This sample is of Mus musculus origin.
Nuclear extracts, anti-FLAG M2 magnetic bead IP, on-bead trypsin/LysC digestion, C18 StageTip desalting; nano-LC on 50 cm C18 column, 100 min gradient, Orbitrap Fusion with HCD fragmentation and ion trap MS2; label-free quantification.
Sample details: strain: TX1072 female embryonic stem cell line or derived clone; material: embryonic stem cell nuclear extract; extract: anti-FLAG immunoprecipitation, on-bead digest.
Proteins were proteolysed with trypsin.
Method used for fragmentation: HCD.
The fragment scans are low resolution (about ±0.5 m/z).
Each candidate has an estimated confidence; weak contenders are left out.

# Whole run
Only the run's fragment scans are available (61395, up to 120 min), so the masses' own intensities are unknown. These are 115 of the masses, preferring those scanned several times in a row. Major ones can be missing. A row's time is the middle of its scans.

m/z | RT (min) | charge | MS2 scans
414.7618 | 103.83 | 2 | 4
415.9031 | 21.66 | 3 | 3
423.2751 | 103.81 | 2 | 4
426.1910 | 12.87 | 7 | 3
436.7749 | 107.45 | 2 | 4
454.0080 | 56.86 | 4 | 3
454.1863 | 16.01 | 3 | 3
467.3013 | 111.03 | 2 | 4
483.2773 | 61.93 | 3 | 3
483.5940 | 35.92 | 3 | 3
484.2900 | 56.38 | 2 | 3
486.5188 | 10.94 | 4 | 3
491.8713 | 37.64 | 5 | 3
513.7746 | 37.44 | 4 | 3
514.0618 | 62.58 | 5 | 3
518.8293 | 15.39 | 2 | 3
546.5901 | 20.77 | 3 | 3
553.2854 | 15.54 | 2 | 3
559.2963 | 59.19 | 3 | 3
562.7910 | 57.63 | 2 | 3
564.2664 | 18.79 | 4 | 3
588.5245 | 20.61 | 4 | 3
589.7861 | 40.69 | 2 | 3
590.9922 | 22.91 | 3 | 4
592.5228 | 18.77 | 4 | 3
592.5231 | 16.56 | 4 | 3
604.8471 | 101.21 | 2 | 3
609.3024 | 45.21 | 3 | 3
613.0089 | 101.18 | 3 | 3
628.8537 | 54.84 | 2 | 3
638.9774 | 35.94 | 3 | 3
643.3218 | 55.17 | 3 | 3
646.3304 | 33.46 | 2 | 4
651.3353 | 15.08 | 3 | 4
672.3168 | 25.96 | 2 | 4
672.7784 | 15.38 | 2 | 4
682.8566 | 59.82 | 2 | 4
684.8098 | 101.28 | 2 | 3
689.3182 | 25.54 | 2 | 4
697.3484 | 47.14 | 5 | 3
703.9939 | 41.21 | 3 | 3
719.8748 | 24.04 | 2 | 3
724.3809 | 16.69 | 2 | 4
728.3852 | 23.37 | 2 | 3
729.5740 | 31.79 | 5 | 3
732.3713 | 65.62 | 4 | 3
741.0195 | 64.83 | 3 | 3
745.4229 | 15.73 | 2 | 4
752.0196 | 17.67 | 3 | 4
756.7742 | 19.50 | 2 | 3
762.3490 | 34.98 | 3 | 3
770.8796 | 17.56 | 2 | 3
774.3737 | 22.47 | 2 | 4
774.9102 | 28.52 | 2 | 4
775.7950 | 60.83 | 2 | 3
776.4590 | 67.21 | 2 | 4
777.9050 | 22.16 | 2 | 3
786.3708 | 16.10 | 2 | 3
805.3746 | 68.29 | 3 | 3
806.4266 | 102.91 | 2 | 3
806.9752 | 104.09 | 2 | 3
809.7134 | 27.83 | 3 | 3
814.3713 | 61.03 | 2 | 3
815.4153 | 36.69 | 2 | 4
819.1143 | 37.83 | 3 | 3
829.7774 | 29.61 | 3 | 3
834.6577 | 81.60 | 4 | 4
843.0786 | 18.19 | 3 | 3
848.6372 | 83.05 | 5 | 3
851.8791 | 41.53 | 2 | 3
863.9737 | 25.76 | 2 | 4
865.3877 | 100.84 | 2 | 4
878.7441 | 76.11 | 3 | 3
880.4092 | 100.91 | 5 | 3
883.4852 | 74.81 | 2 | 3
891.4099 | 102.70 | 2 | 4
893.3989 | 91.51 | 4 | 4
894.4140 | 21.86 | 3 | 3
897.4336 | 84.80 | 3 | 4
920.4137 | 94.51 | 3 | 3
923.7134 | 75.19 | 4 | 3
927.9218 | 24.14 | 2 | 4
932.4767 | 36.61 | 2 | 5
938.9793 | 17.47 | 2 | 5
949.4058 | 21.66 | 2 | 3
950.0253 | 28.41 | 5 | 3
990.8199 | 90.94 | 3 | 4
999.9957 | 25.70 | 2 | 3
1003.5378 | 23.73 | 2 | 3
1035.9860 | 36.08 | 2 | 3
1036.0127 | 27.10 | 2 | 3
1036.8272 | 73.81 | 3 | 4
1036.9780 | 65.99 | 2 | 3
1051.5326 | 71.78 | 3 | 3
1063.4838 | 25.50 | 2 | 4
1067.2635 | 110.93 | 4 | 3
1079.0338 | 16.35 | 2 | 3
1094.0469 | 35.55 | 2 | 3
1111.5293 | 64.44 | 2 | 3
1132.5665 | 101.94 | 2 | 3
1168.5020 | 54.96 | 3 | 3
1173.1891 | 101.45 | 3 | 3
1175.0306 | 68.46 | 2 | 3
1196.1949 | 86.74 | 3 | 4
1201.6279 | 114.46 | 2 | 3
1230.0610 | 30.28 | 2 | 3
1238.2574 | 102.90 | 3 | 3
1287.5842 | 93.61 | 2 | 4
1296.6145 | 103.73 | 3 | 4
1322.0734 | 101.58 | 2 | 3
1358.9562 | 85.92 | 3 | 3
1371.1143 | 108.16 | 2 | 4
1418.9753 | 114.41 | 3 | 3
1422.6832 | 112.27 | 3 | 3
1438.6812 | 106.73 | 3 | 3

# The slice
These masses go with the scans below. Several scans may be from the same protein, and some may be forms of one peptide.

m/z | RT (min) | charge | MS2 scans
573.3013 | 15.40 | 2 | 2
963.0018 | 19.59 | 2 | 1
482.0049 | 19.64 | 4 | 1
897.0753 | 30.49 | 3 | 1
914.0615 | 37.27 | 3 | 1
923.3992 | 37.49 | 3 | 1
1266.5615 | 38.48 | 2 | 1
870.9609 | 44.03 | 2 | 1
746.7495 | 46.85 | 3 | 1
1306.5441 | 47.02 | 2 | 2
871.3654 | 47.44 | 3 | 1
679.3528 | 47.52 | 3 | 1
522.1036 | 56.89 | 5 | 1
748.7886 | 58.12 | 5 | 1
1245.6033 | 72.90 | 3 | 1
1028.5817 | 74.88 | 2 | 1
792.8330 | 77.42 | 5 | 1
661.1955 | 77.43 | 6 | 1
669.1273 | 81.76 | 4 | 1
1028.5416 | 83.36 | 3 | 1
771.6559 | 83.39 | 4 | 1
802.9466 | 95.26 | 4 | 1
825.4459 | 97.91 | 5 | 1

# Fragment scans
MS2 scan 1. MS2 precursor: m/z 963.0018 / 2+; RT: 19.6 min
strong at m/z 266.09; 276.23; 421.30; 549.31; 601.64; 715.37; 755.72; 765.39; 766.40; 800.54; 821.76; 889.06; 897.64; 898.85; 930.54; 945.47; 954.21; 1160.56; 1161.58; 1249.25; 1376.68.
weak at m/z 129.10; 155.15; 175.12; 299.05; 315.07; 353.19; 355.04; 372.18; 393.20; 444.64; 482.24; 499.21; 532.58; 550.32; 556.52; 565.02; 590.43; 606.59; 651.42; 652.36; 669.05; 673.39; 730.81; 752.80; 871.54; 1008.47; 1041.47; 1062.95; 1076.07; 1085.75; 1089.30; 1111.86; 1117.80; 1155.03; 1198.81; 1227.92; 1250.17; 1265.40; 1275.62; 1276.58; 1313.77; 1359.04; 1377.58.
Best candidate: LGIHKTDPSTLTEEEVR, fairly confident
Fragment matches: 175.12 y1 | 1160.56 y10 | 1275.62 y11 | 1376.68 y12 | 421.30 b4 | 549.31 b5 | 765.39 b7 | 266.09 b3-H2O | 393.20 a4 | 954.21 precursor-H2O^2+ | 550.32 b5 M+1 | 1161.58 y10 M+1 | 1276.58 y11 M+1 | 1377.58 y12 M+1

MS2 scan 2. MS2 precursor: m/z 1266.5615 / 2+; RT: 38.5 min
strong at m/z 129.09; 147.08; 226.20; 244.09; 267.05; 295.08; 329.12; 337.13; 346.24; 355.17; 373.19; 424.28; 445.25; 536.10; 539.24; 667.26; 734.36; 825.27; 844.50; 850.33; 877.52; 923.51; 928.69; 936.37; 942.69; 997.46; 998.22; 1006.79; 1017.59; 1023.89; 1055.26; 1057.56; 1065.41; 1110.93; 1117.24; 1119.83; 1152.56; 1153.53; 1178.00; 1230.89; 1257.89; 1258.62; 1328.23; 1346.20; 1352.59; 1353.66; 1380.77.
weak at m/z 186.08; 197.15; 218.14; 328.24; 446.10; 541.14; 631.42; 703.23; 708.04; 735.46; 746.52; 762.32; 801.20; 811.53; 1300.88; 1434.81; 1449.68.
Best candidate: MYEDKPLSSESLSESDCGEVQAK, confident
Fragment matches: 147.08 y1 | 218.14 y2 | 346.24 y3 | 445.25 y4 | 631.42 y6 | 734.36 y7 | 936.37 y9 | 1065.41 y10 | 1152.56 y11 | 1352.59 y13 | 997.46 y19^2+ | 1055.26 y20^2+ | 1119.83 y21^2+ | 295.08 b2 | 424.28 b3 | 539.24 b4 | 667.26 b5 | 877.52 b7 | 1380.77 b12 | 129.09 y1-H2O | 328.24 y3-H2O | 329.12 y3-NH3 | 1449.68 b13-H2O | 267.05 a2 | 1257.89 precursor-H2O^2+ | 446.10 y4 M+1 | 735.46 y7 M+1 | 1153.53 y11 M+1 | 1353.66 y13 M+1

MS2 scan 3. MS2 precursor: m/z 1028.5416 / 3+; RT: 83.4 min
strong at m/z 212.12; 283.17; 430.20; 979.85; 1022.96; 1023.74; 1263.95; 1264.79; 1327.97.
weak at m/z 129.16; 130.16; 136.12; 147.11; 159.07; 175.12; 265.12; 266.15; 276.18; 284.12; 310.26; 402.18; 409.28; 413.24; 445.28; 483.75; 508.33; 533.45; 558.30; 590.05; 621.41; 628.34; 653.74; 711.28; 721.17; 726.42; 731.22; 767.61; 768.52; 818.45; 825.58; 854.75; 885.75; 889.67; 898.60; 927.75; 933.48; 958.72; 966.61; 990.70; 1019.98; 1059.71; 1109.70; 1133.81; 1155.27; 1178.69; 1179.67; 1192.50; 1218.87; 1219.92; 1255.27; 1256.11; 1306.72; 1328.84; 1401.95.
Best candidate: NPAFKPVLVVIQAGDDNLMKDMNQNLAK, confident
Fragment matches: 147.11 y1 | 445.28 y4 | 818.45 y7 | 933.48 y8 | 1192.50 y10 | 825.58 y14^2+ | 889.67 y16^2+ | 1059.71 y19^2+ | 1263.95 y23^2+ | 1327.97 y24^2+ | 990.70 y27^3+ | 212.12 b2 | 283.17 b3 | 430.20 b4 | 558.30 b5 | 966.61 b9 | 483.75 b9^2+ | 533.45 b10^2+ | 1178.69 b11 | 590.05 b11^2+ | 1306.72 b12 | 1133.81 b21^2+ | 979.85 b27^3+ | 129.16 y1-H2O | 265.12 b3-H2O | 266.15 b3-NH3 | 413.24 b4-NH3 | 726.42 a7 | 1022.96 precursor-H2O^3+

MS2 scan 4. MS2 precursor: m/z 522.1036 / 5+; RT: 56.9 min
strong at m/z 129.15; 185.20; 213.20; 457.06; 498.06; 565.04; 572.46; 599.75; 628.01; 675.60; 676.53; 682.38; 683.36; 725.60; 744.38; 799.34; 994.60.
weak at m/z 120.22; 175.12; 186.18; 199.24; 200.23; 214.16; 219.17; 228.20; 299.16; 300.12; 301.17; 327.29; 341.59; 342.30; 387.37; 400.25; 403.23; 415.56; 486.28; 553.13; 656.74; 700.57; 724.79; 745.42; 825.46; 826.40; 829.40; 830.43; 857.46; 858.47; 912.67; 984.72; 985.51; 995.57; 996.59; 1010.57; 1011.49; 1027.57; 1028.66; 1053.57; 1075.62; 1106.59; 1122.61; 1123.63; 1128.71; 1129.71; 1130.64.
Best candidate: VLNALKPEKDVDGVTDINLGKLVR, fairly confident
Fragment matches: 175.12 y1 | 387.37 y3 | 572.46 y5 | 400.25 y7^2+ | 912.67 y8 | 457.06 y8^2+ | 1027.57 y9 | 1128.71 y10 | 565.04 y10^2+ | 700.57 y13^2+ | 984.72 y18^2+ | 213.20 b2 | 327.29 b3 | 1010.57 y9-NH3 | 185.20 a2 | 299.16 a3 | 1011.49 y9-NH3 M+1 | 1028.66 y9 M+1 | 1129.71 y10 M+1

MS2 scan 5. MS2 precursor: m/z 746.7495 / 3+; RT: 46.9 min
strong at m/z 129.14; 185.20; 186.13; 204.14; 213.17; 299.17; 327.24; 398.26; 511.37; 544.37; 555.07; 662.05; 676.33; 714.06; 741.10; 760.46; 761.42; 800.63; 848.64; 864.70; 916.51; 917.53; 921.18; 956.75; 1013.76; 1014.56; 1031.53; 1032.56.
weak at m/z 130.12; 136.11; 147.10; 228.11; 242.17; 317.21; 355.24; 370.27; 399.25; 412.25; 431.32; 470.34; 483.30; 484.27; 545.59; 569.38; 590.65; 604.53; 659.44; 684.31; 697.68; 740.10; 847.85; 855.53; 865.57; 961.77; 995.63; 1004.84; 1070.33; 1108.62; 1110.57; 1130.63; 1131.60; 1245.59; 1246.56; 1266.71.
Relative to scan 4, the neutral mass is about 368.25 Da lighter. Shared peaks include that scan's b2 and b3. Moved by the same mass, divided by the ion's charge: scan 4's y5 to 204.14 (y2 here), y8 to 544.37 (y5 here), y9 to 659.44 (y6 here), y10 to 760.46 (y7 here), y18^2+ to 800.63 (y15^2+ here).
Best candidate: VLNALKPEKDVDGVTDINLGK, confident
Fragment matches: 147.10 y1 | 204.14 y2 | 317.21 y3 | 431.32 y4 | 544.37 y5 | 659.44 y6 | 760.46 y7 | 916.51 y9 | 1031.53 y10 | 1130.63 y11 | 1245.59 y12 | 800.63 y15^2+ | 864.70 y16^2+ | 921.18 y17^2+ | 956.75 y18^2+ | 1013.76 y19^2+ | 676.33 y19^3+ | 1070.33 y20^2+ | 714.06 y20^3+ | 213.17 b2 | 327.24 b3 | 398.26 b4 | 511.37 b5 | 1108.62 b10 | 555.07 b10^2+ | 604.53 b11^2+ | 662.05 b12^2+ | 740.10 b14^2+ | 847.85 b16^2+ | 961.77 b18^2+ | 129.14 y1-H2O | 855.53 y16-H2O^2+ | 185.20 a2 | 483.30 a5 | 299.17 a3 or y3-H2O | 741.10 precursor-H2O^3+ | 399.25 b4 M+1 | 761.42 y7 M+1 | 917.53 y9 M+1 | 1032.56 y10 M+1 | 1131.60 y11 M+1 | 1246.56 y12 M+1

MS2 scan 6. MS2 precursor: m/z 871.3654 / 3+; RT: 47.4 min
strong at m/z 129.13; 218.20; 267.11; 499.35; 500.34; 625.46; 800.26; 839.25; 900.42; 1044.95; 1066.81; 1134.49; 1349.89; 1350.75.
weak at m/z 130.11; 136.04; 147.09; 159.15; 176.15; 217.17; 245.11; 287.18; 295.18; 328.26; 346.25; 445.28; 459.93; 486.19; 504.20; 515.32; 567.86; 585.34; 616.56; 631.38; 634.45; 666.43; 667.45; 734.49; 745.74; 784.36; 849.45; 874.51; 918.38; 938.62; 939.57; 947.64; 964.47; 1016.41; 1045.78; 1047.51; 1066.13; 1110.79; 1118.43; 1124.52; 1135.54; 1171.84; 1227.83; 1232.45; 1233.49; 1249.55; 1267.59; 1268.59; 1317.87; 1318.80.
Relative to scan 2, this peptide measures about 79.97 Da heavier. The peaks in common include that scan's b2, b5, y1, y2, y3, y4 and y6. Moved by the same mass: that scan's y9 to 1016.41, y11 to 1232.45.
Best candidate: MYEDKPLSSESLSES(+79.97)DCGEVQAK, confident
Fragment matches: 147.09 y1 | 218.20 y2 | 346.25 y3 | 445.28 y4 | 631.38 y6 | 849.45 y8 | 1016.41 y9 | 1232.45 y11 | 295.18 b2 | 667.45 b5 | 964.47 b8 | 1267.59 b11 | 634.45 b11^2+ | 129.13 y1-H2O | 328.26 y3-H2O | 918.38 y9-H3PO4 | 459.93 y9-H3PO4^2+ | 1047.51 y10-H3PO4 | 567.86 y11-H3PO4^2+ | 1249.55 b11-H2O | 625.46 b11-H2O^2+ | 267.11 a2 | 734.49 b13^2+ or y7 | 136.04 imm. Y | 1268.59 b11 M+1

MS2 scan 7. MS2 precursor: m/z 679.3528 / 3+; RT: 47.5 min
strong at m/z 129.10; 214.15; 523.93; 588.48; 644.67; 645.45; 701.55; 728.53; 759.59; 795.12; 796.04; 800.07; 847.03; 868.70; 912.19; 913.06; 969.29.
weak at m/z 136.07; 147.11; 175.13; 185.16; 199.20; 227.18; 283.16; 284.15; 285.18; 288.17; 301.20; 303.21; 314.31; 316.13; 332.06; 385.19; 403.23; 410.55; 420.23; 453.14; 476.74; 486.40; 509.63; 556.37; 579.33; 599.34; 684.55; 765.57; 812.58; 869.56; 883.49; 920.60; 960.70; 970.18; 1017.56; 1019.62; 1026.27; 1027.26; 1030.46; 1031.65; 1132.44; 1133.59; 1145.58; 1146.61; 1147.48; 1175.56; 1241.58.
Best candidate: VNSFACLRQPSQGPTFGVK, confident
Fragment matches: 147.11 y1 | 303.21 y3 | 920.60 y9 | 1017.56 y10 | 509.63 y10^2+ | 1145.58 y11 | 759.59 y14^2+ | 795.12 y15^2+ | 868.70 y16^2+ | 912.19 y17^2+ | 969.29 y18^2+ | 214.15 b2 | 301.20 b3 | 1019.62 b9 | 129.10 y1-H2O | 283.16 b3-H2O | 284.15 b3-NH3 | 420.23 a4

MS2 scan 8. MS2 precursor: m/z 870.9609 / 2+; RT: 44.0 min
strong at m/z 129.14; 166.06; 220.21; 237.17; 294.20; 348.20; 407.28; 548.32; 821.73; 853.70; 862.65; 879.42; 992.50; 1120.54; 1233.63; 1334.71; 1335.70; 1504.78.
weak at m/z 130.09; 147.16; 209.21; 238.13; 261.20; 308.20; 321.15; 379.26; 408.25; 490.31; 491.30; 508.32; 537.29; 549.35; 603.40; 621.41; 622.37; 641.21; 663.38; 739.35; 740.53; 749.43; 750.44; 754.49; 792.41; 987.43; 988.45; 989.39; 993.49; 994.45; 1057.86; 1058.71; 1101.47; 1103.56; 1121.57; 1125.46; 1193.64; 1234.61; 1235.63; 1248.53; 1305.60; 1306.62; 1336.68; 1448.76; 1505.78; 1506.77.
Best candidate: VHGLTLQISEDSLSNK, confident
Fragment matches: 147.16 y1 | 261.20 y2 | 348.20 y3 | 548.32 y5 | 663.38 y6 | 792.41 y7 | 879.42 y8 | 992.50 y9 | 1120.54 y10 | 1233.63 y11 | 1334.71 y12 | 1504.78 y14 | 821.73 y15^2+ | 237.17 b2 | 294.20 b3 | 407.28 b4 | 508.32 b5 | 621.41 b6 | 749.43 b7 | 1193.64 b11 | 129.14 y1-H2O | 1103.56 y10-NH3 | 490.31 b5-H2O | 603.40 b6-H2O | 209.21 a2 | 379.26 a4 | 549.35 y5 M+1 | 622.37 b6 M+1 | 750.44 b7 M+1 | 993.49 y9 M+1 | 1121.57 y10 M+1 | 1234.61 y11 M+1 | 1335.70 y12 M+1 | 1505.78 y14 M+1

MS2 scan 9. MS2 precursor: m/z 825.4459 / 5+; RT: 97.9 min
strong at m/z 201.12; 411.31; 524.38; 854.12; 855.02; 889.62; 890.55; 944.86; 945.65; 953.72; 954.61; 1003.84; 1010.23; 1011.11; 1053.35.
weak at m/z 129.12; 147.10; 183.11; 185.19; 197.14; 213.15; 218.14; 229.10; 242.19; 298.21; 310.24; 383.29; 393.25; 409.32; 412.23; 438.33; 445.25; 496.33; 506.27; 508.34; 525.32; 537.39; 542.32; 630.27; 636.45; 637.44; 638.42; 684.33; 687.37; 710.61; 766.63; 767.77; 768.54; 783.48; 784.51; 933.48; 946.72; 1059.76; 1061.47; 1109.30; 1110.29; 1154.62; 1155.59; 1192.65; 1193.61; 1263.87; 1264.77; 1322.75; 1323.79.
Relative to scan 3, this peptide measures about 1039.59 Da heavier. Shared peaks include scan 3's y1, y4, y8, y10, y16^2+, y19^2+ and y23^2+. Shifted by that mass, divided by the ion's charge: scan 3's b3 to 1322.75 (b12 here), b9^2+ to 1003.84 (b18^2+ here), b10^2+ to 1053.35 (b19^2+ here).
Best candidate: EVLSLLQEKNPAFKPVLVVIQAGDDNLMKDMNQNLAK, confident
Fragment matches: 147.10 y1 | 218.14 y2 | 445.25 y4 | 687.37 y6 | 933.48 y8 | 1061.47 y9 | 1192.65 y10 | 710.61 y12^2+ | 767.77 y13^2+ | 854.12 y15^2+ | 889.62 y16^2+ | 953.72 y17^2+ | 1010.23 y18^2+ | 1059.76 y19^2+ | 1109.30 y20^2+ | 1263.87 y23^2+ | 229.10 b2 | 542.32 b5 | 783.48 b7 | 1154.62 b10 | 1322.75 b12 | 1003.84 b18^2+ | 1053.35 b19^2+ | 129.12 y1-H2O | 411.31 b4-H2O | 524.38 b5-H2O | 637.44 b6-H2O | 201.12 a2 or y2-NH3 | 412.23 b4-H2O M+1 | 525.32 b5-H2O M+1 | 1155.59 b10 M+1 | 1193.61 y10 M+1 | 1323.79 b12 M+1

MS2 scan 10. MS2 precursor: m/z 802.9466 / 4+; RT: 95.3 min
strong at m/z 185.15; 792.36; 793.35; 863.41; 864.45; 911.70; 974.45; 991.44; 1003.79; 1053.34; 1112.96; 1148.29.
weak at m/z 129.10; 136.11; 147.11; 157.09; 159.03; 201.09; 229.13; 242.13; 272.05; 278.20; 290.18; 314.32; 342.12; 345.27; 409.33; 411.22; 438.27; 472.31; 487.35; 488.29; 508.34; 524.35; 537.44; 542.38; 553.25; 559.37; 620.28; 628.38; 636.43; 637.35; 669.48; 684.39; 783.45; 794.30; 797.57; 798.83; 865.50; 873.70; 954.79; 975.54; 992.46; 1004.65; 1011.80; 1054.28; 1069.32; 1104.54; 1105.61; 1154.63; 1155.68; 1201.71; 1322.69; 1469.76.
Compared with scan 9, the neutral mass is about 914.44 Da lighter. Recurring here: that scan's b2, b5, b7, b10, b12, b18^2+, b19^2+ and y1. Moved by the same mass, divided by the ion's charge: scan 9's y10 to 278.20 (y2 here), y18^2+ to 553.25 (y10^2+ here).
Best candidate: EVLSLLQEKNPAFKPVLVVIQAGDDNLMK, confident
Fragment matches: 147.11 y1 | 278.20 y2 | 620.28 y5 | 792.36 y7 | 863.41 y8 | 991.44 y9 | 1104.54 y10 | 553.25 y10^2+ | 229.13 b2 | 342.12 b3 | 542.38 b5 | 783.45 b7 | 1154.63 b10 | 1322.69 b12 | 1469.76 b13 | 636.43 b17^3+ | 1003.79 b18^2+ | 669.48 b18^3+ | 1053.34 b19^2+ | 129.10 y1-H2O | 974.45 y9-NH3 | 797.57 y15-H2O^2+ | 411.22 b4-H2O | 524.35 b5-H2O | 201.09 a2 | 314.32 a3 | 487.35 y4-H2O or y9-H2O^2+ | 793.35 y7 M+1 | 864.45 y8 M+1 | 975.54 y9-NH3 M+1 | 992.46 y9 M+1 | 1105.61 y10 M+1 | 1155.68 b10 M+1

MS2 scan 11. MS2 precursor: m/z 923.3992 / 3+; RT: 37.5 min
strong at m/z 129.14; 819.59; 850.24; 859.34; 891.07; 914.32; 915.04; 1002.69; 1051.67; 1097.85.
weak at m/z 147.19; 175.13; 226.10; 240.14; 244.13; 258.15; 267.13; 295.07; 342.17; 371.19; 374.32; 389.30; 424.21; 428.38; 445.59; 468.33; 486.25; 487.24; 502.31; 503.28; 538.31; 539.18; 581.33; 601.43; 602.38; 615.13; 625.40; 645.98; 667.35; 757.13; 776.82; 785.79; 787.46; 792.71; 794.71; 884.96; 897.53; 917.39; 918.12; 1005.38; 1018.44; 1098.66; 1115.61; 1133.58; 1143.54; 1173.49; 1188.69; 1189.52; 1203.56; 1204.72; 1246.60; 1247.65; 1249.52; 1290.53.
Against scan 6, this peptide measures about 156.10 Da heavier. Shared peaks include that scan's b2 and b5. Shifted by that mass: scan 6's y2 to 374.32 (y3 here), y3 to 502.31 (y4 here), y4 to 601.43 (y5 here), y6 to 787.46 (y7 here), y8 to 1005.38 (y9 here).
Best candidate: MYEDKPLSSESLSES(+79.97)DCGEVQAKR, leaning; MYEDKPLSSESLS(+79.97)ESDCGEVQAKR, doubtful
Fragment matches for the first candidate: 175.13 y1 | 374.32 y3 | 502.31 y4 | 601.43 y5 | 787.46 y7 | 1005.38 y9 | 794.71 y14^2+ | 1115.61 y20^2+ | 1173.49 y21^2+ | 295.07 b2 | 424.21 b3 | 539.18 b4 | 667.35 b5 | 1203.56 y11-H3PO4 | 1290.53 y12-H3PO4 | 645.98 y12-H3PO4^2+ | 897.53 y17-H3PO4^2+ | 1188.69 y22-H3PO4^2+ | 819.59 y22-H2O^3+ | 1249.52 b11-H2O | 267.13 a2 | 859.34 y15^2+ or b7-H2O | 1002.69 y19-H3PO4^2+ or y18^2+ | 1051.67 y19^2+ or b9 | 891.07 precursor-H3PO4^3+ | 917.39 precursor-H2O^3+ | 1204.72 y11-H3PO4 M+1

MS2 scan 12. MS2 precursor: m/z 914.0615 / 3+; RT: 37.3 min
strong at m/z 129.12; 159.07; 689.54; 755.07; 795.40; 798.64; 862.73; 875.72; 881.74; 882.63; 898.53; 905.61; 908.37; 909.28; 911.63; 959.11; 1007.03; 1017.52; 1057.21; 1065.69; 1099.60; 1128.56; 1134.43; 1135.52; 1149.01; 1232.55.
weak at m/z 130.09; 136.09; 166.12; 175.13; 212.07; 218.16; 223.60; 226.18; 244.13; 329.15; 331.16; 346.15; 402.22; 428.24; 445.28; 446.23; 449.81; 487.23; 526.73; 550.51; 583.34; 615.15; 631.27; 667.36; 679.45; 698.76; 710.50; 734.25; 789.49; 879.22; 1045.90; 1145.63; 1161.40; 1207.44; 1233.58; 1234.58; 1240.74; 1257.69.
Compared with scan 6, this peptide measures about 128.09 Da heavier. Recurring here: that scan's y2, y3, y4, y6 and y11. Shifted by that mass: scan 6's b5 to 795.40 (b6 here).
Best candidate: KMYEDKPLSSESLSES(+79.97)DCGEVQAK, tentative; KMYEDKPLSSESLS(+79.97)ESDCGEVQAK, doubtful; KMYEDKPLSSES(+79.97)LSESDCGEVQAK, doubtful
Fragment matches for the first candidate: 218.16 y2 | 346.15 y3 | 445.28 y4 | 631.27 y6 | 734.25 y7 | 1145.63 y10 | 1232.55 y11 | 212.07 b3^2+ | 667.36 b5 | 795.40 b6 | 755.07 b13^2+ | 798.64 b14^2+ | 129.12 y1-H2O | 329.15 y3-NH3 | 428.24 y4-NH3 | 1134.43 y11-H3PO4 | 1257.69 y23-H3PO4^2+ | 689.54 b12-H2O^2+ | 789.49 b14-H2O^2+ | 1099.60 b20-H3PO4^2+ | 881.74 precursor-H3PO4^3+ | 908.37 precursor-H2O^3+ | 136.09 imm. Y | 1135.52 y11-H3PO4 M+1 | 1233.58 y11 M+1

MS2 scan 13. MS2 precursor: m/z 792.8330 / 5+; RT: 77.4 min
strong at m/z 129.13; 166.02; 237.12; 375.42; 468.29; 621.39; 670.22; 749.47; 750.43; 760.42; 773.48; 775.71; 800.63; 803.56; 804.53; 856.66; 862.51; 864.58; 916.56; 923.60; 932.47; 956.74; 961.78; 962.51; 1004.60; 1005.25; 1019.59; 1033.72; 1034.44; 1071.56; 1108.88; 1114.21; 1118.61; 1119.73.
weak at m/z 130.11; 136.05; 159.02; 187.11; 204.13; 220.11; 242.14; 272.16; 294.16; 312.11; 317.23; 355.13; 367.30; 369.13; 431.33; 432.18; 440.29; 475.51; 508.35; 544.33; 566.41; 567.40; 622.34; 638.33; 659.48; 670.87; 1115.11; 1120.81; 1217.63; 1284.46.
Compared with scan 5, this peptide measures about 1721.90 Da heavier. Shared peaks include that scan's y4, y5, y6, y7, y9, y15^2+, y16^2+ and y18^2+.
Best candidate: VHGLTLQISEDSLSNKVLNALKPEKDVDGVTDINLGK, confident
Fragment matches: 204.13 y2 | 317.23 y3 | 159.02 y3^2+ | 431.33 y4 | 544.33 y5 | 659.48 y6 | 760.42 y7 | 916.56 y9 | 800.63 y15^2+ | 864.58 y16^2+ | 956.74 y18^2+ | 638.33 y18^3+ | 1284.46 y24^2+ | 856.66 y24^3+ | 923.60 y26^3+ | 961.78 y27^3+ | 1033.72 y29^3+ | 1071.56 y30^3+ | 1114.21 y31^3+ | 237.12 b2 | 294.16 b3 | 508.35 b5 | 621.39 b6 | 749.47 b7 | 375.42 b7^2+ | 862.51 b8 | 475.51 b9^2+ | 129.13 y1-H2O | 187.11 y2-NH3 | 1004.60 y28^3+ or y19-H2O^2+ | 622.34 b6 M+1 | 750.43 b7 M+1

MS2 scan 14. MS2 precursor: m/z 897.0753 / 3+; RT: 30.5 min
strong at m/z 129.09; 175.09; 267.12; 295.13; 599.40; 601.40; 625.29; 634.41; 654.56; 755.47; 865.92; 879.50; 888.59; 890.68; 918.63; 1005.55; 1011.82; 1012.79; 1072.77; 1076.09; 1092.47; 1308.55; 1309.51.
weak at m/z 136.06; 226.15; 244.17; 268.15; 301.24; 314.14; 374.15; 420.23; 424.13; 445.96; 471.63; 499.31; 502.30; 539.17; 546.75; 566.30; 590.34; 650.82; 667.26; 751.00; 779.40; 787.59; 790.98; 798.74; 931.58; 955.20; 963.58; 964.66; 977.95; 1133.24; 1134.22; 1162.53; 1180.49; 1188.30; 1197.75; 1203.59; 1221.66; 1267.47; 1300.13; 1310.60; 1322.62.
Best candidate: MYEDKPLSSESLSESDCGEVQAKR isolated at M+1, confident
Fragment matches: 175.09 y1 | 374.15 y3 | 502.30 y4 | 601.40 y5 | 301.24 y5^2+ | 787.59 y7 | 445.96 y8^2+ | 1005.55 y9 | 1092.47 y10 | 1221.66 y11 | 1308.55 y12 | 1011.82 y19^2+ | 1133.24 y21^2+ | 1197.75 y22^2+ | 295.13 b2 | 424.13 b3 | 539.17 b4 | 667.26 b5 | 964.66 b8 | 1180.49 b10 | 1267.47 b11 | 634.41 b11^2+ | 1203.59 y11-H2O | 1162.53 b10-H2O | 267.12 a2 | 546.75 y15^3+ or y10^2+ | 798.74 b14^2+ or y22^3+ | 136.06 imm. Y | 1309.51 y12 M+1

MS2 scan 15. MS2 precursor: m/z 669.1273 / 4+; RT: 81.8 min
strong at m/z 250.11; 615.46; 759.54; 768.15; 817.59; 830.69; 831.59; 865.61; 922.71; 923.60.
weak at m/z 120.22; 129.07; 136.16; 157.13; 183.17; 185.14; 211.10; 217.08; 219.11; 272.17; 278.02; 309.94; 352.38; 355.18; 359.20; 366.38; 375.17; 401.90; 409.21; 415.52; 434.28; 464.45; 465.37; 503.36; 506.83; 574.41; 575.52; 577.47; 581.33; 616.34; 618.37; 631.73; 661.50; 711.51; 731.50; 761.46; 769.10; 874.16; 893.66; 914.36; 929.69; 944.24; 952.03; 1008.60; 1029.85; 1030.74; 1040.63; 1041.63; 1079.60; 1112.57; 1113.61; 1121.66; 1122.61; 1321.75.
Best candidate: ALYNRLVPLVNGVREFSEIQLSR, fairly confident
Fragment matches: 375.17 y3 | 503.36 y4 | 768.15 y13^2+ | 817.59 y14^2+ | 874.16 y15^2+ | 922.71 y16^2+ | 615.46 y16^3+ | 185.14 b2 | 618.37 b5 | 309.94 b5^2+ | 731.50 b6 | 366.38 b6^2+ | 464.45 b8^2+ | 1040.63 b9 | 1029.85 b18^2+ | 1121.66 b10-H2O | 434.28 a4 | 157.13 a2 or y1-H2O | 830.69 y21^3+ or b7 | 120.22 imm. F | 136.16 imm. Y | 1041.63 b9 M+1

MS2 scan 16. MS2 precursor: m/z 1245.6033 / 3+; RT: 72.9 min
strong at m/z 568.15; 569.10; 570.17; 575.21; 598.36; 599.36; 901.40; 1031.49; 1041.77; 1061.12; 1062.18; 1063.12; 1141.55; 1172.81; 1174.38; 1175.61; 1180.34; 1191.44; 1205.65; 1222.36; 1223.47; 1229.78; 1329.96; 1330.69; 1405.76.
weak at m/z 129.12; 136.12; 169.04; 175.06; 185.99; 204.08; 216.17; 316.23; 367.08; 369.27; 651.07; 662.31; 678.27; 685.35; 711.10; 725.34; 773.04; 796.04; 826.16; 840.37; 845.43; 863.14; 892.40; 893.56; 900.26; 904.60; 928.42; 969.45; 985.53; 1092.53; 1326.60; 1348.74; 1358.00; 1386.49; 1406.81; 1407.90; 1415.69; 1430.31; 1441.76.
Best candidate: no peptide assigned

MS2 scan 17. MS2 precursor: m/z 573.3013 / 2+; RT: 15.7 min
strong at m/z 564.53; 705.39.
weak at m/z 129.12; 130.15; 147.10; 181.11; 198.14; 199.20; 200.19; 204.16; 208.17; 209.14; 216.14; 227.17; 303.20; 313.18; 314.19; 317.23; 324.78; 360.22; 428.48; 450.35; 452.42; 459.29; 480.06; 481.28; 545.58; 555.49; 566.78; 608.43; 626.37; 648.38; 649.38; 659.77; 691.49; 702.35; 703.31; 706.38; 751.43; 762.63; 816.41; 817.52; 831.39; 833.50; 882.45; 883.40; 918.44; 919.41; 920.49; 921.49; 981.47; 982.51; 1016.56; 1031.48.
Relative to scan 7, the neutral mass is about 890.45 Da lighter. Recurring here: that scan's y1, y3 and y9.
Best candidate: QPSQGPTFGVK, confident
Fragment matches: 147.10 y1 | 303.20 y3 | 450.35 y4 | 648.38 y6 | 324.78 y6^2+ | 705.39 y7 | 833.50 y8 | 920.49 y9 | 313.18 b3 | 129.12 y1-H2O | 816.41 y8-NH3 | 208.17 b2-H2O | 209.14 b2-NH3 | 481.28 b5-NH3 | 882.45 b9-H2O | 981.47 b10-H2O | 198.14 a2 | 564.53 precursor-H2O^2+ | 649.38 y6 M+1 | 706.38 y7 M+1 | 921.49 y9 M+1

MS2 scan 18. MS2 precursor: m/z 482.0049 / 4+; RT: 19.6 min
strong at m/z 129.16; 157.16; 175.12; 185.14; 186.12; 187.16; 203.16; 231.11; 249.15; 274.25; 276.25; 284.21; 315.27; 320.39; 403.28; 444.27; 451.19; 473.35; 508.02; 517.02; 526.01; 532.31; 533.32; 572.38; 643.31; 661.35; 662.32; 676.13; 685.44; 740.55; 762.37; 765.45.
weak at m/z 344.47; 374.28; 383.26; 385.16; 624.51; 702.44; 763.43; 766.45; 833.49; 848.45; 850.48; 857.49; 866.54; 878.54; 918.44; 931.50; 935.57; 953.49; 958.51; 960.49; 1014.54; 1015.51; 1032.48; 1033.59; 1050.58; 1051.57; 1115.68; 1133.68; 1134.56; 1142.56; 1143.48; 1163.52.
Best candidate: LGIHKTDPSTLTEEEVR, confident
Fragment matches: 175.12 y1 | 274.25 y2 | 403.28 y3 | 532.31 y4 | 661.35 y5 | 762.37 y6 | 284.21 b3 | 765.45 b7 | 383.26 b7^2+ | 1050.58 b10 | 526.01 b10^2+ | 157.16 y1-H2O | 385.16 y3-H2O | 643.31 y5-H2O | 857.49 y7-H2O | 958.51 y8-H2O | 931.50 b9-H2O | 1032.48 b10-H2O | 517.02 b10-H2O^2+ | 533.32 y4 M+1 | 662.32 y5 M+1 | 763.43 y6 M+1 | 766.45 b7 M+1 | 1051.57 b10 M+1

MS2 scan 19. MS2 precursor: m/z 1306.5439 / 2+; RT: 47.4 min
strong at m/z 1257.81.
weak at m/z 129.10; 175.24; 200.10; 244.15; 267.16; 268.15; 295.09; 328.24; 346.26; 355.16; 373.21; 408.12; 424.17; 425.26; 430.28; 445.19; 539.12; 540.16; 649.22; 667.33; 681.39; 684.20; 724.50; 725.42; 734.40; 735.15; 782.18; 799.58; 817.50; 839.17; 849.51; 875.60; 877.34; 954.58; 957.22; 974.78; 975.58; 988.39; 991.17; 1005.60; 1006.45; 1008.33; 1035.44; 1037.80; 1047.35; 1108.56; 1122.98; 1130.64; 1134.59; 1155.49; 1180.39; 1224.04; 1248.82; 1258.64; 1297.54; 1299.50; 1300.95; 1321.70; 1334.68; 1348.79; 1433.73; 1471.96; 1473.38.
Best candidate: MYEDKPLSSESLS(+79.97)ESDCGEVQAK, tentative; MYEDKPLSSESLSES(+79.97)DCGEVQAK, doubtful; MYEDKPLSSES(+79.97)LSESDCGEVQAK, doubtful
Fragment matches for the first candidate: 346.26 y3 | 445.19 y4 | 734.40 y7 | 295.09 b2 | 424.17 b3 | 539.12 b4 | 667.33 b5 | 877.34 b7 | 1180.39 b10 | 129.10 y1-H2O | 200.10 y2-H2O | 328.24 y3-H2O | 1047.35 y10-H2O | 1334.68 y13-H3PO4 | 988.39 y19-H3PO4^2+ | 649.22 b5-H2O | 1035.44 b19-H3PO4^2+ | 267.16 a2 | 1257.81 precursor-H3PO4^2+ | 1297.54 precursor-H2O^2+ | 540.16 b4 M+1

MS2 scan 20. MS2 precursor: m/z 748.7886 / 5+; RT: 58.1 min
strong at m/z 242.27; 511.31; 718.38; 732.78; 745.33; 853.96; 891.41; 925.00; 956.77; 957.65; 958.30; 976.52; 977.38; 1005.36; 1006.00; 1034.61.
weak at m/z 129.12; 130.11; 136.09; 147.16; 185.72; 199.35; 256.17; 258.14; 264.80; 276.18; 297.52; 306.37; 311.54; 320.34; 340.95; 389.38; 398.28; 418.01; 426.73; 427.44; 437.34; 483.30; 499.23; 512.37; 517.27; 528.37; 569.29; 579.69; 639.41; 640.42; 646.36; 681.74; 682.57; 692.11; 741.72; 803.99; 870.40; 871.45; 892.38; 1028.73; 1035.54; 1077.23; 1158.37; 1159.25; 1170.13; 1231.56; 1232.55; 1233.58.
Best candidate: SRGPIQSSGPTIQDYLN(+0.98)RPRPTWEEVKEQLEK, doubtful; SRGPIQSSGPTIQDYLNRPRPTWEEVKEQLEK isolated at M+1, doubtful; SRGPIQSSGPTIQ(+0.98)DYLNRPRPTWEEVKEQLEK, doubtful; SRGPIQ(+0.98)SSGPTIQDYLNRPRPTWEEVKEQLEK, doubtful
Fragment matches for the first candidate: 147.16 y1 | 276.18 y2 | 389.38 y3 | 517.27 y4 | 646.36 y5 | 437.34 y7^2+ | 1077.23 y17^2+ | 718.38 y17^3+ | 853.96 y20^3+ | 957.65 y23^3+ | 976.52 y24^3+ | 1034.61 y26^3+ | 398.28 b4 | 511.31 b5 | 256.17 b5^2+ | 639.41 b6 | 320.34 b6^2+ | 870.40 b9 | 956.77 b25^3+ | 129.12 y1-H2O | 258.14 y2-H2O | 499.23 y4-H2O | 483.30 a5 | 745.33 precursor-H2O^5+ | 136.09 imm. Y | 512.37 b5 M+1 | 640.42 b6 M+1

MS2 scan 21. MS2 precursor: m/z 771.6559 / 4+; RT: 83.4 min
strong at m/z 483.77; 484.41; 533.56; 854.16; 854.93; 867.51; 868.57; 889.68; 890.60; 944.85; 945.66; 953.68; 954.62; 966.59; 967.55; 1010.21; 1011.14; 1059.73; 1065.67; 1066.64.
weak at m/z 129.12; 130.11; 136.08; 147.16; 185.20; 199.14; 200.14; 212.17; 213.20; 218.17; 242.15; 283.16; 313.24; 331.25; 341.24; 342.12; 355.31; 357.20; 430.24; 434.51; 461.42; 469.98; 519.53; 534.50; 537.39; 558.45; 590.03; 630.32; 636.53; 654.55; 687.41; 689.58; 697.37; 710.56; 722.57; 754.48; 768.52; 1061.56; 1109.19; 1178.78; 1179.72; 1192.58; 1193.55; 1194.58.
The same neutral mass as scan 3, in a different charge state and at about the same time. The peaks in common include that scan's b9^2+, b10^2+, b11, b11^2+, y1, y10, y16^2+ and y19^2+.
Best candidate: NPAFKPVLVVIQAGDDNLMKDMNQNLAK, confident
Fragment matches: 147.16 y1 | 218.17 y2 | 331.25 y3 | 687.41 y6 | 1061.56 y9 | 1192.58 y10 | 710.56 y12^2+ | 854.16 y15^2+ | 889.68 y16^2+ | 953.68 y17^2+ | 1010.21 y18^2+ | 1059.73 y19^2+ | 1109.19 y20^2+ | 212.17 b2 | 283.16 b3 | 430.24 b4 | 558.45 b5 | 754.48 b7 | 867.51 b8 | 434.51 b8^2+ | 966.59 b9 | 483.77 b9^2+ | 1065.67 b10 | 533.56 b10^2+ | 1178.78 b11 | 590.03 b11^2+ | 689.58 b13^2+ | 129.12 y1-H2O | 200.14 y2-H2O | 313.24 y3-H2O | 868.57 b8 M+1 | 967.55 b9 M+1 | 1066.64 b10 M+1 | 1179.72 b11 M+1 | 1193.55 y10 M+1

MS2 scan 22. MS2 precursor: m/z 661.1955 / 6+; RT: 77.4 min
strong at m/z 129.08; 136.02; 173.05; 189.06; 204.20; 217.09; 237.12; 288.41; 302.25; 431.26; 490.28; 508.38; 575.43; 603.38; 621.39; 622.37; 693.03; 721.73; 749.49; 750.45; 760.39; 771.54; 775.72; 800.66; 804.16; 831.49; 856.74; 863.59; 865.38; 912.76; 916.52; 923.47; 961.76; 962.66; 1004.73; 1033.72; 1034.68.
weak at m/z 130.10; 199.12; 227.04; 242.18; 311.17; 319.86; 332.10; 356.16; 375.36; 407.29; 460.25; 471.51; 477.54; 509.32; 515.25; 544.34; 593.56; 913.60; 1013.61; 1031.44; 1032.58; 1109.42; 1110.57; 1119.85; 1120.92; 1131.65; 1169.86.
Best candidate: VHGLTLQISEDSLSNKVLNALKPEKDVDGVTDINLGK isolated at M+2, fairly confident
Fragment matches: 431.26 y4 | 544.34 y5 | 760.39 y7 | 916.52 y9 | 1031.44 y10 | 800.66 y15^2+ | 1119.85 y21^2+ | 856.74 y24^3+ | 923.47 y26^3+ | 961.76 y27^3+ | 1033.72 y29^3+ | 237.12 b2 | 407.29 b4 | 508.38 b5 | 621.39 b6 | 311.17 b6^2+ | 749.49 b7 | 375.36 b7^2+ | 1034.68 b29^3+ | 129.08 y1-H2O | 490.28 b5-H2O | 603.38 b6-H2O | 204.20 y2 or b4^2+ | 1004.73 y28^3+ or y19-H2O^2+ | 1013.61 y19^2+ or y10-H2O | 509.32 b5 M+1 | 622.37 b6 M+1 | 750.45 b7 M+1 | 1032.58 y10 M+1

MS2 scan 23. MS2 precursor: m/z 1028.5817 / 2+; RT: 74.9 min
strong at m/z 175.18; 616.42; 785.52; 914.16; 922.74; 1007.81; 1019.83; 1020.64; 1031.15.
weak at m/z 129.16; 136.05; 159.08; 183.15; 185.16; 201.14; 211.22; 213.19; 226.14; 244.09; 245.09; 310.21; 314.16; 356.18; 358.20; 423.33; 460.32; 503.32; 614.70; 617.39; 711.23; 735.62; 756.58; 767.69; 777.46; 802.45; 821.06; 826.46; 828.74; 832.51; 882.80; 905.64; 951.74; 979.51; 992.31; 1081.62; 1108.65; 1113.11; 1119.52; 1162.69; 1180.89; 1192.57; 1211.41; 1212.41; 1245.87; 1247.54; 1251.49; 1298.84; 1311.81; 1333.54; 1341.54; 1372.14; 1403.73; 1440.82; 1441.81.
Relative to scan 15, this peptide measures about 617.33 Da lighter. Shared peaks include that scan's y4 and y16^2+. Shifted by that mass: that scan's b9 to 423.33 (b4 here).
Best candidate: LVPLVNGVREFSEIQLSR, confident
Fragment matches: 175.18 y1 | 503.32 y4 | 616.42 y5 | 832.51 y7 | 979.51 y8 | 1108.65 y9 | 711.23 y12^2+ | 922.74 y16^2+ | 213.19 b2 | 310.21 b3 | 423.33 b4 | 1311.81 b12 | 1440.82 b13 | 777.46 b14^2+ | 244.09 y2-H2O | 245.09 y2-NH3 | 358.20 y3-NH3 | 1403.73 y12-NH3 | 185.16 a2 | 1019.83 precursor-H2O^2+ | 617.39 y5 M+1 | 1441.81 b13 M+1

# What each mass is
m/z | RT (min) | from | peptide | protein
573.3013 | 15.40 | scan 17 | QPSQGPTFGVK | Mthfd1l
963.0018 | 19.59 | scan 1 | LGIHKTDPSTLTEEEVR | Mthfd1l
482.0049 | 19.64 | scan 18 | LGIHKTDPSTLTEEEVR | Mthfd1l
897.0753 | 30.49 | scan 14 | MYEDKPLSSESLSESDCGEVQAKR isolated at M+1 | Fam133b
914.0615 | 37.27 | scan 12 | KMYEDKPLSSESLSES(+79.97)DCGEVQAK (site uncertain) | Fam133b
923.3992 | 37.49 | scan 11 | MYEDKPLSSESLSES(+79.97)DCGEVQAKR (site uncertain) | Fam133b
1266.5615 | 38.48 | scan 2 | MYEDKPLSSESLSESDCGEVQAK | Fam133b
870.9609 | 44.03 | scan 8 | VHGLTLQISEDSLSNK | Mthfd1l
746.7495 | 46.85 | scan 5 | VLNALKPEKDVDGVTDINLGK | Mthfd1l
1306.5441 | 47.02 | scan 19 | MYEDKPLSSESLS(+79.97)ESDCGEVQAK (site uncertain) | Fam133b
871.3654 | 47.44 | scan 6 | MYEDKPLSSESLSES(+79.97)DCGEVQAK | Fam133b
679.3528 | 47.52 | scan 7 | VNSFACLRQPSQGPTFGVK | Mthfd1l
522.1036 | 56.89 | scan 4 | VLNALKPEKDVDGVTDINLGKLVR | Mthfd1l
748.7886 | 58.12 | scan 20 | SRGPIQSSGPTIQDYLN(+0.98)RPRPTWEEVKEQLEK (only a guess) | Fam133b, if the peptide is right
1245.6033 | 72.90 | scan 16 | no label | -
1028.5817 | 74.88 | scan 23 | LVPLVNGVREFSEIQLSR | Mthfd1l
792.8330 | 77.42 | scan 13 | VHGLTLQISEDSLSNKVLNALKPEKDVDGVTDINLGK | Mthfd1l
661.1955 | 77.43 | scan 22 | VHGLTLQISEDSLSNKVLNALKPEKDVDGVTDINLGK isolated at M+2 | Mthfd1l
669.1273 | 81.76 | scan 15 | ALYNRLVPLVNGVREFSEIQLSR | Mthfd1l
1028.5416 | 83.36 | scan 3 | NPAFKPVLVVIQAGDDNLMKDMNQNLAK | Mthfd1l
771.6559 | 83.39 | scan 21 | NPAFKPVLVVIQAGDDNLMKDMNQNLAK | Mthfd1l
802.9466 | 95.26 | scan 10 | EVLSLLQEKNPAFKPVLVVIQAGDDNLMK | Mthfd1l
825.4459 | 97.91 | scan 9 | EVLSLLQEKNPAFKPVLVVIQAGDDNLMKDMNQNLAK | Mthfd1l

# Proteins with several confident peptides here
- Scans 1, 3, 4, 5, 7, 8, 9, 10, 13, 15, 17, 18, 21, 22 and 23: 12 peptides of Monofunctional C1-tetrahydrofolate synthase, mitochondrial (Mthfd1l, Q3V3R1). These scans cover residues 83-119, 152-191, 445-463, 516-538 and 542-558 of its 977 residues.
- Scans 2, 6, 11, 12, 14 and 19: 3 peptides of Protein FAM133B (Fam133b, Q9CVI2). These scans cover residues 182-206 of its 245 residues. Scan 20 may belong here too.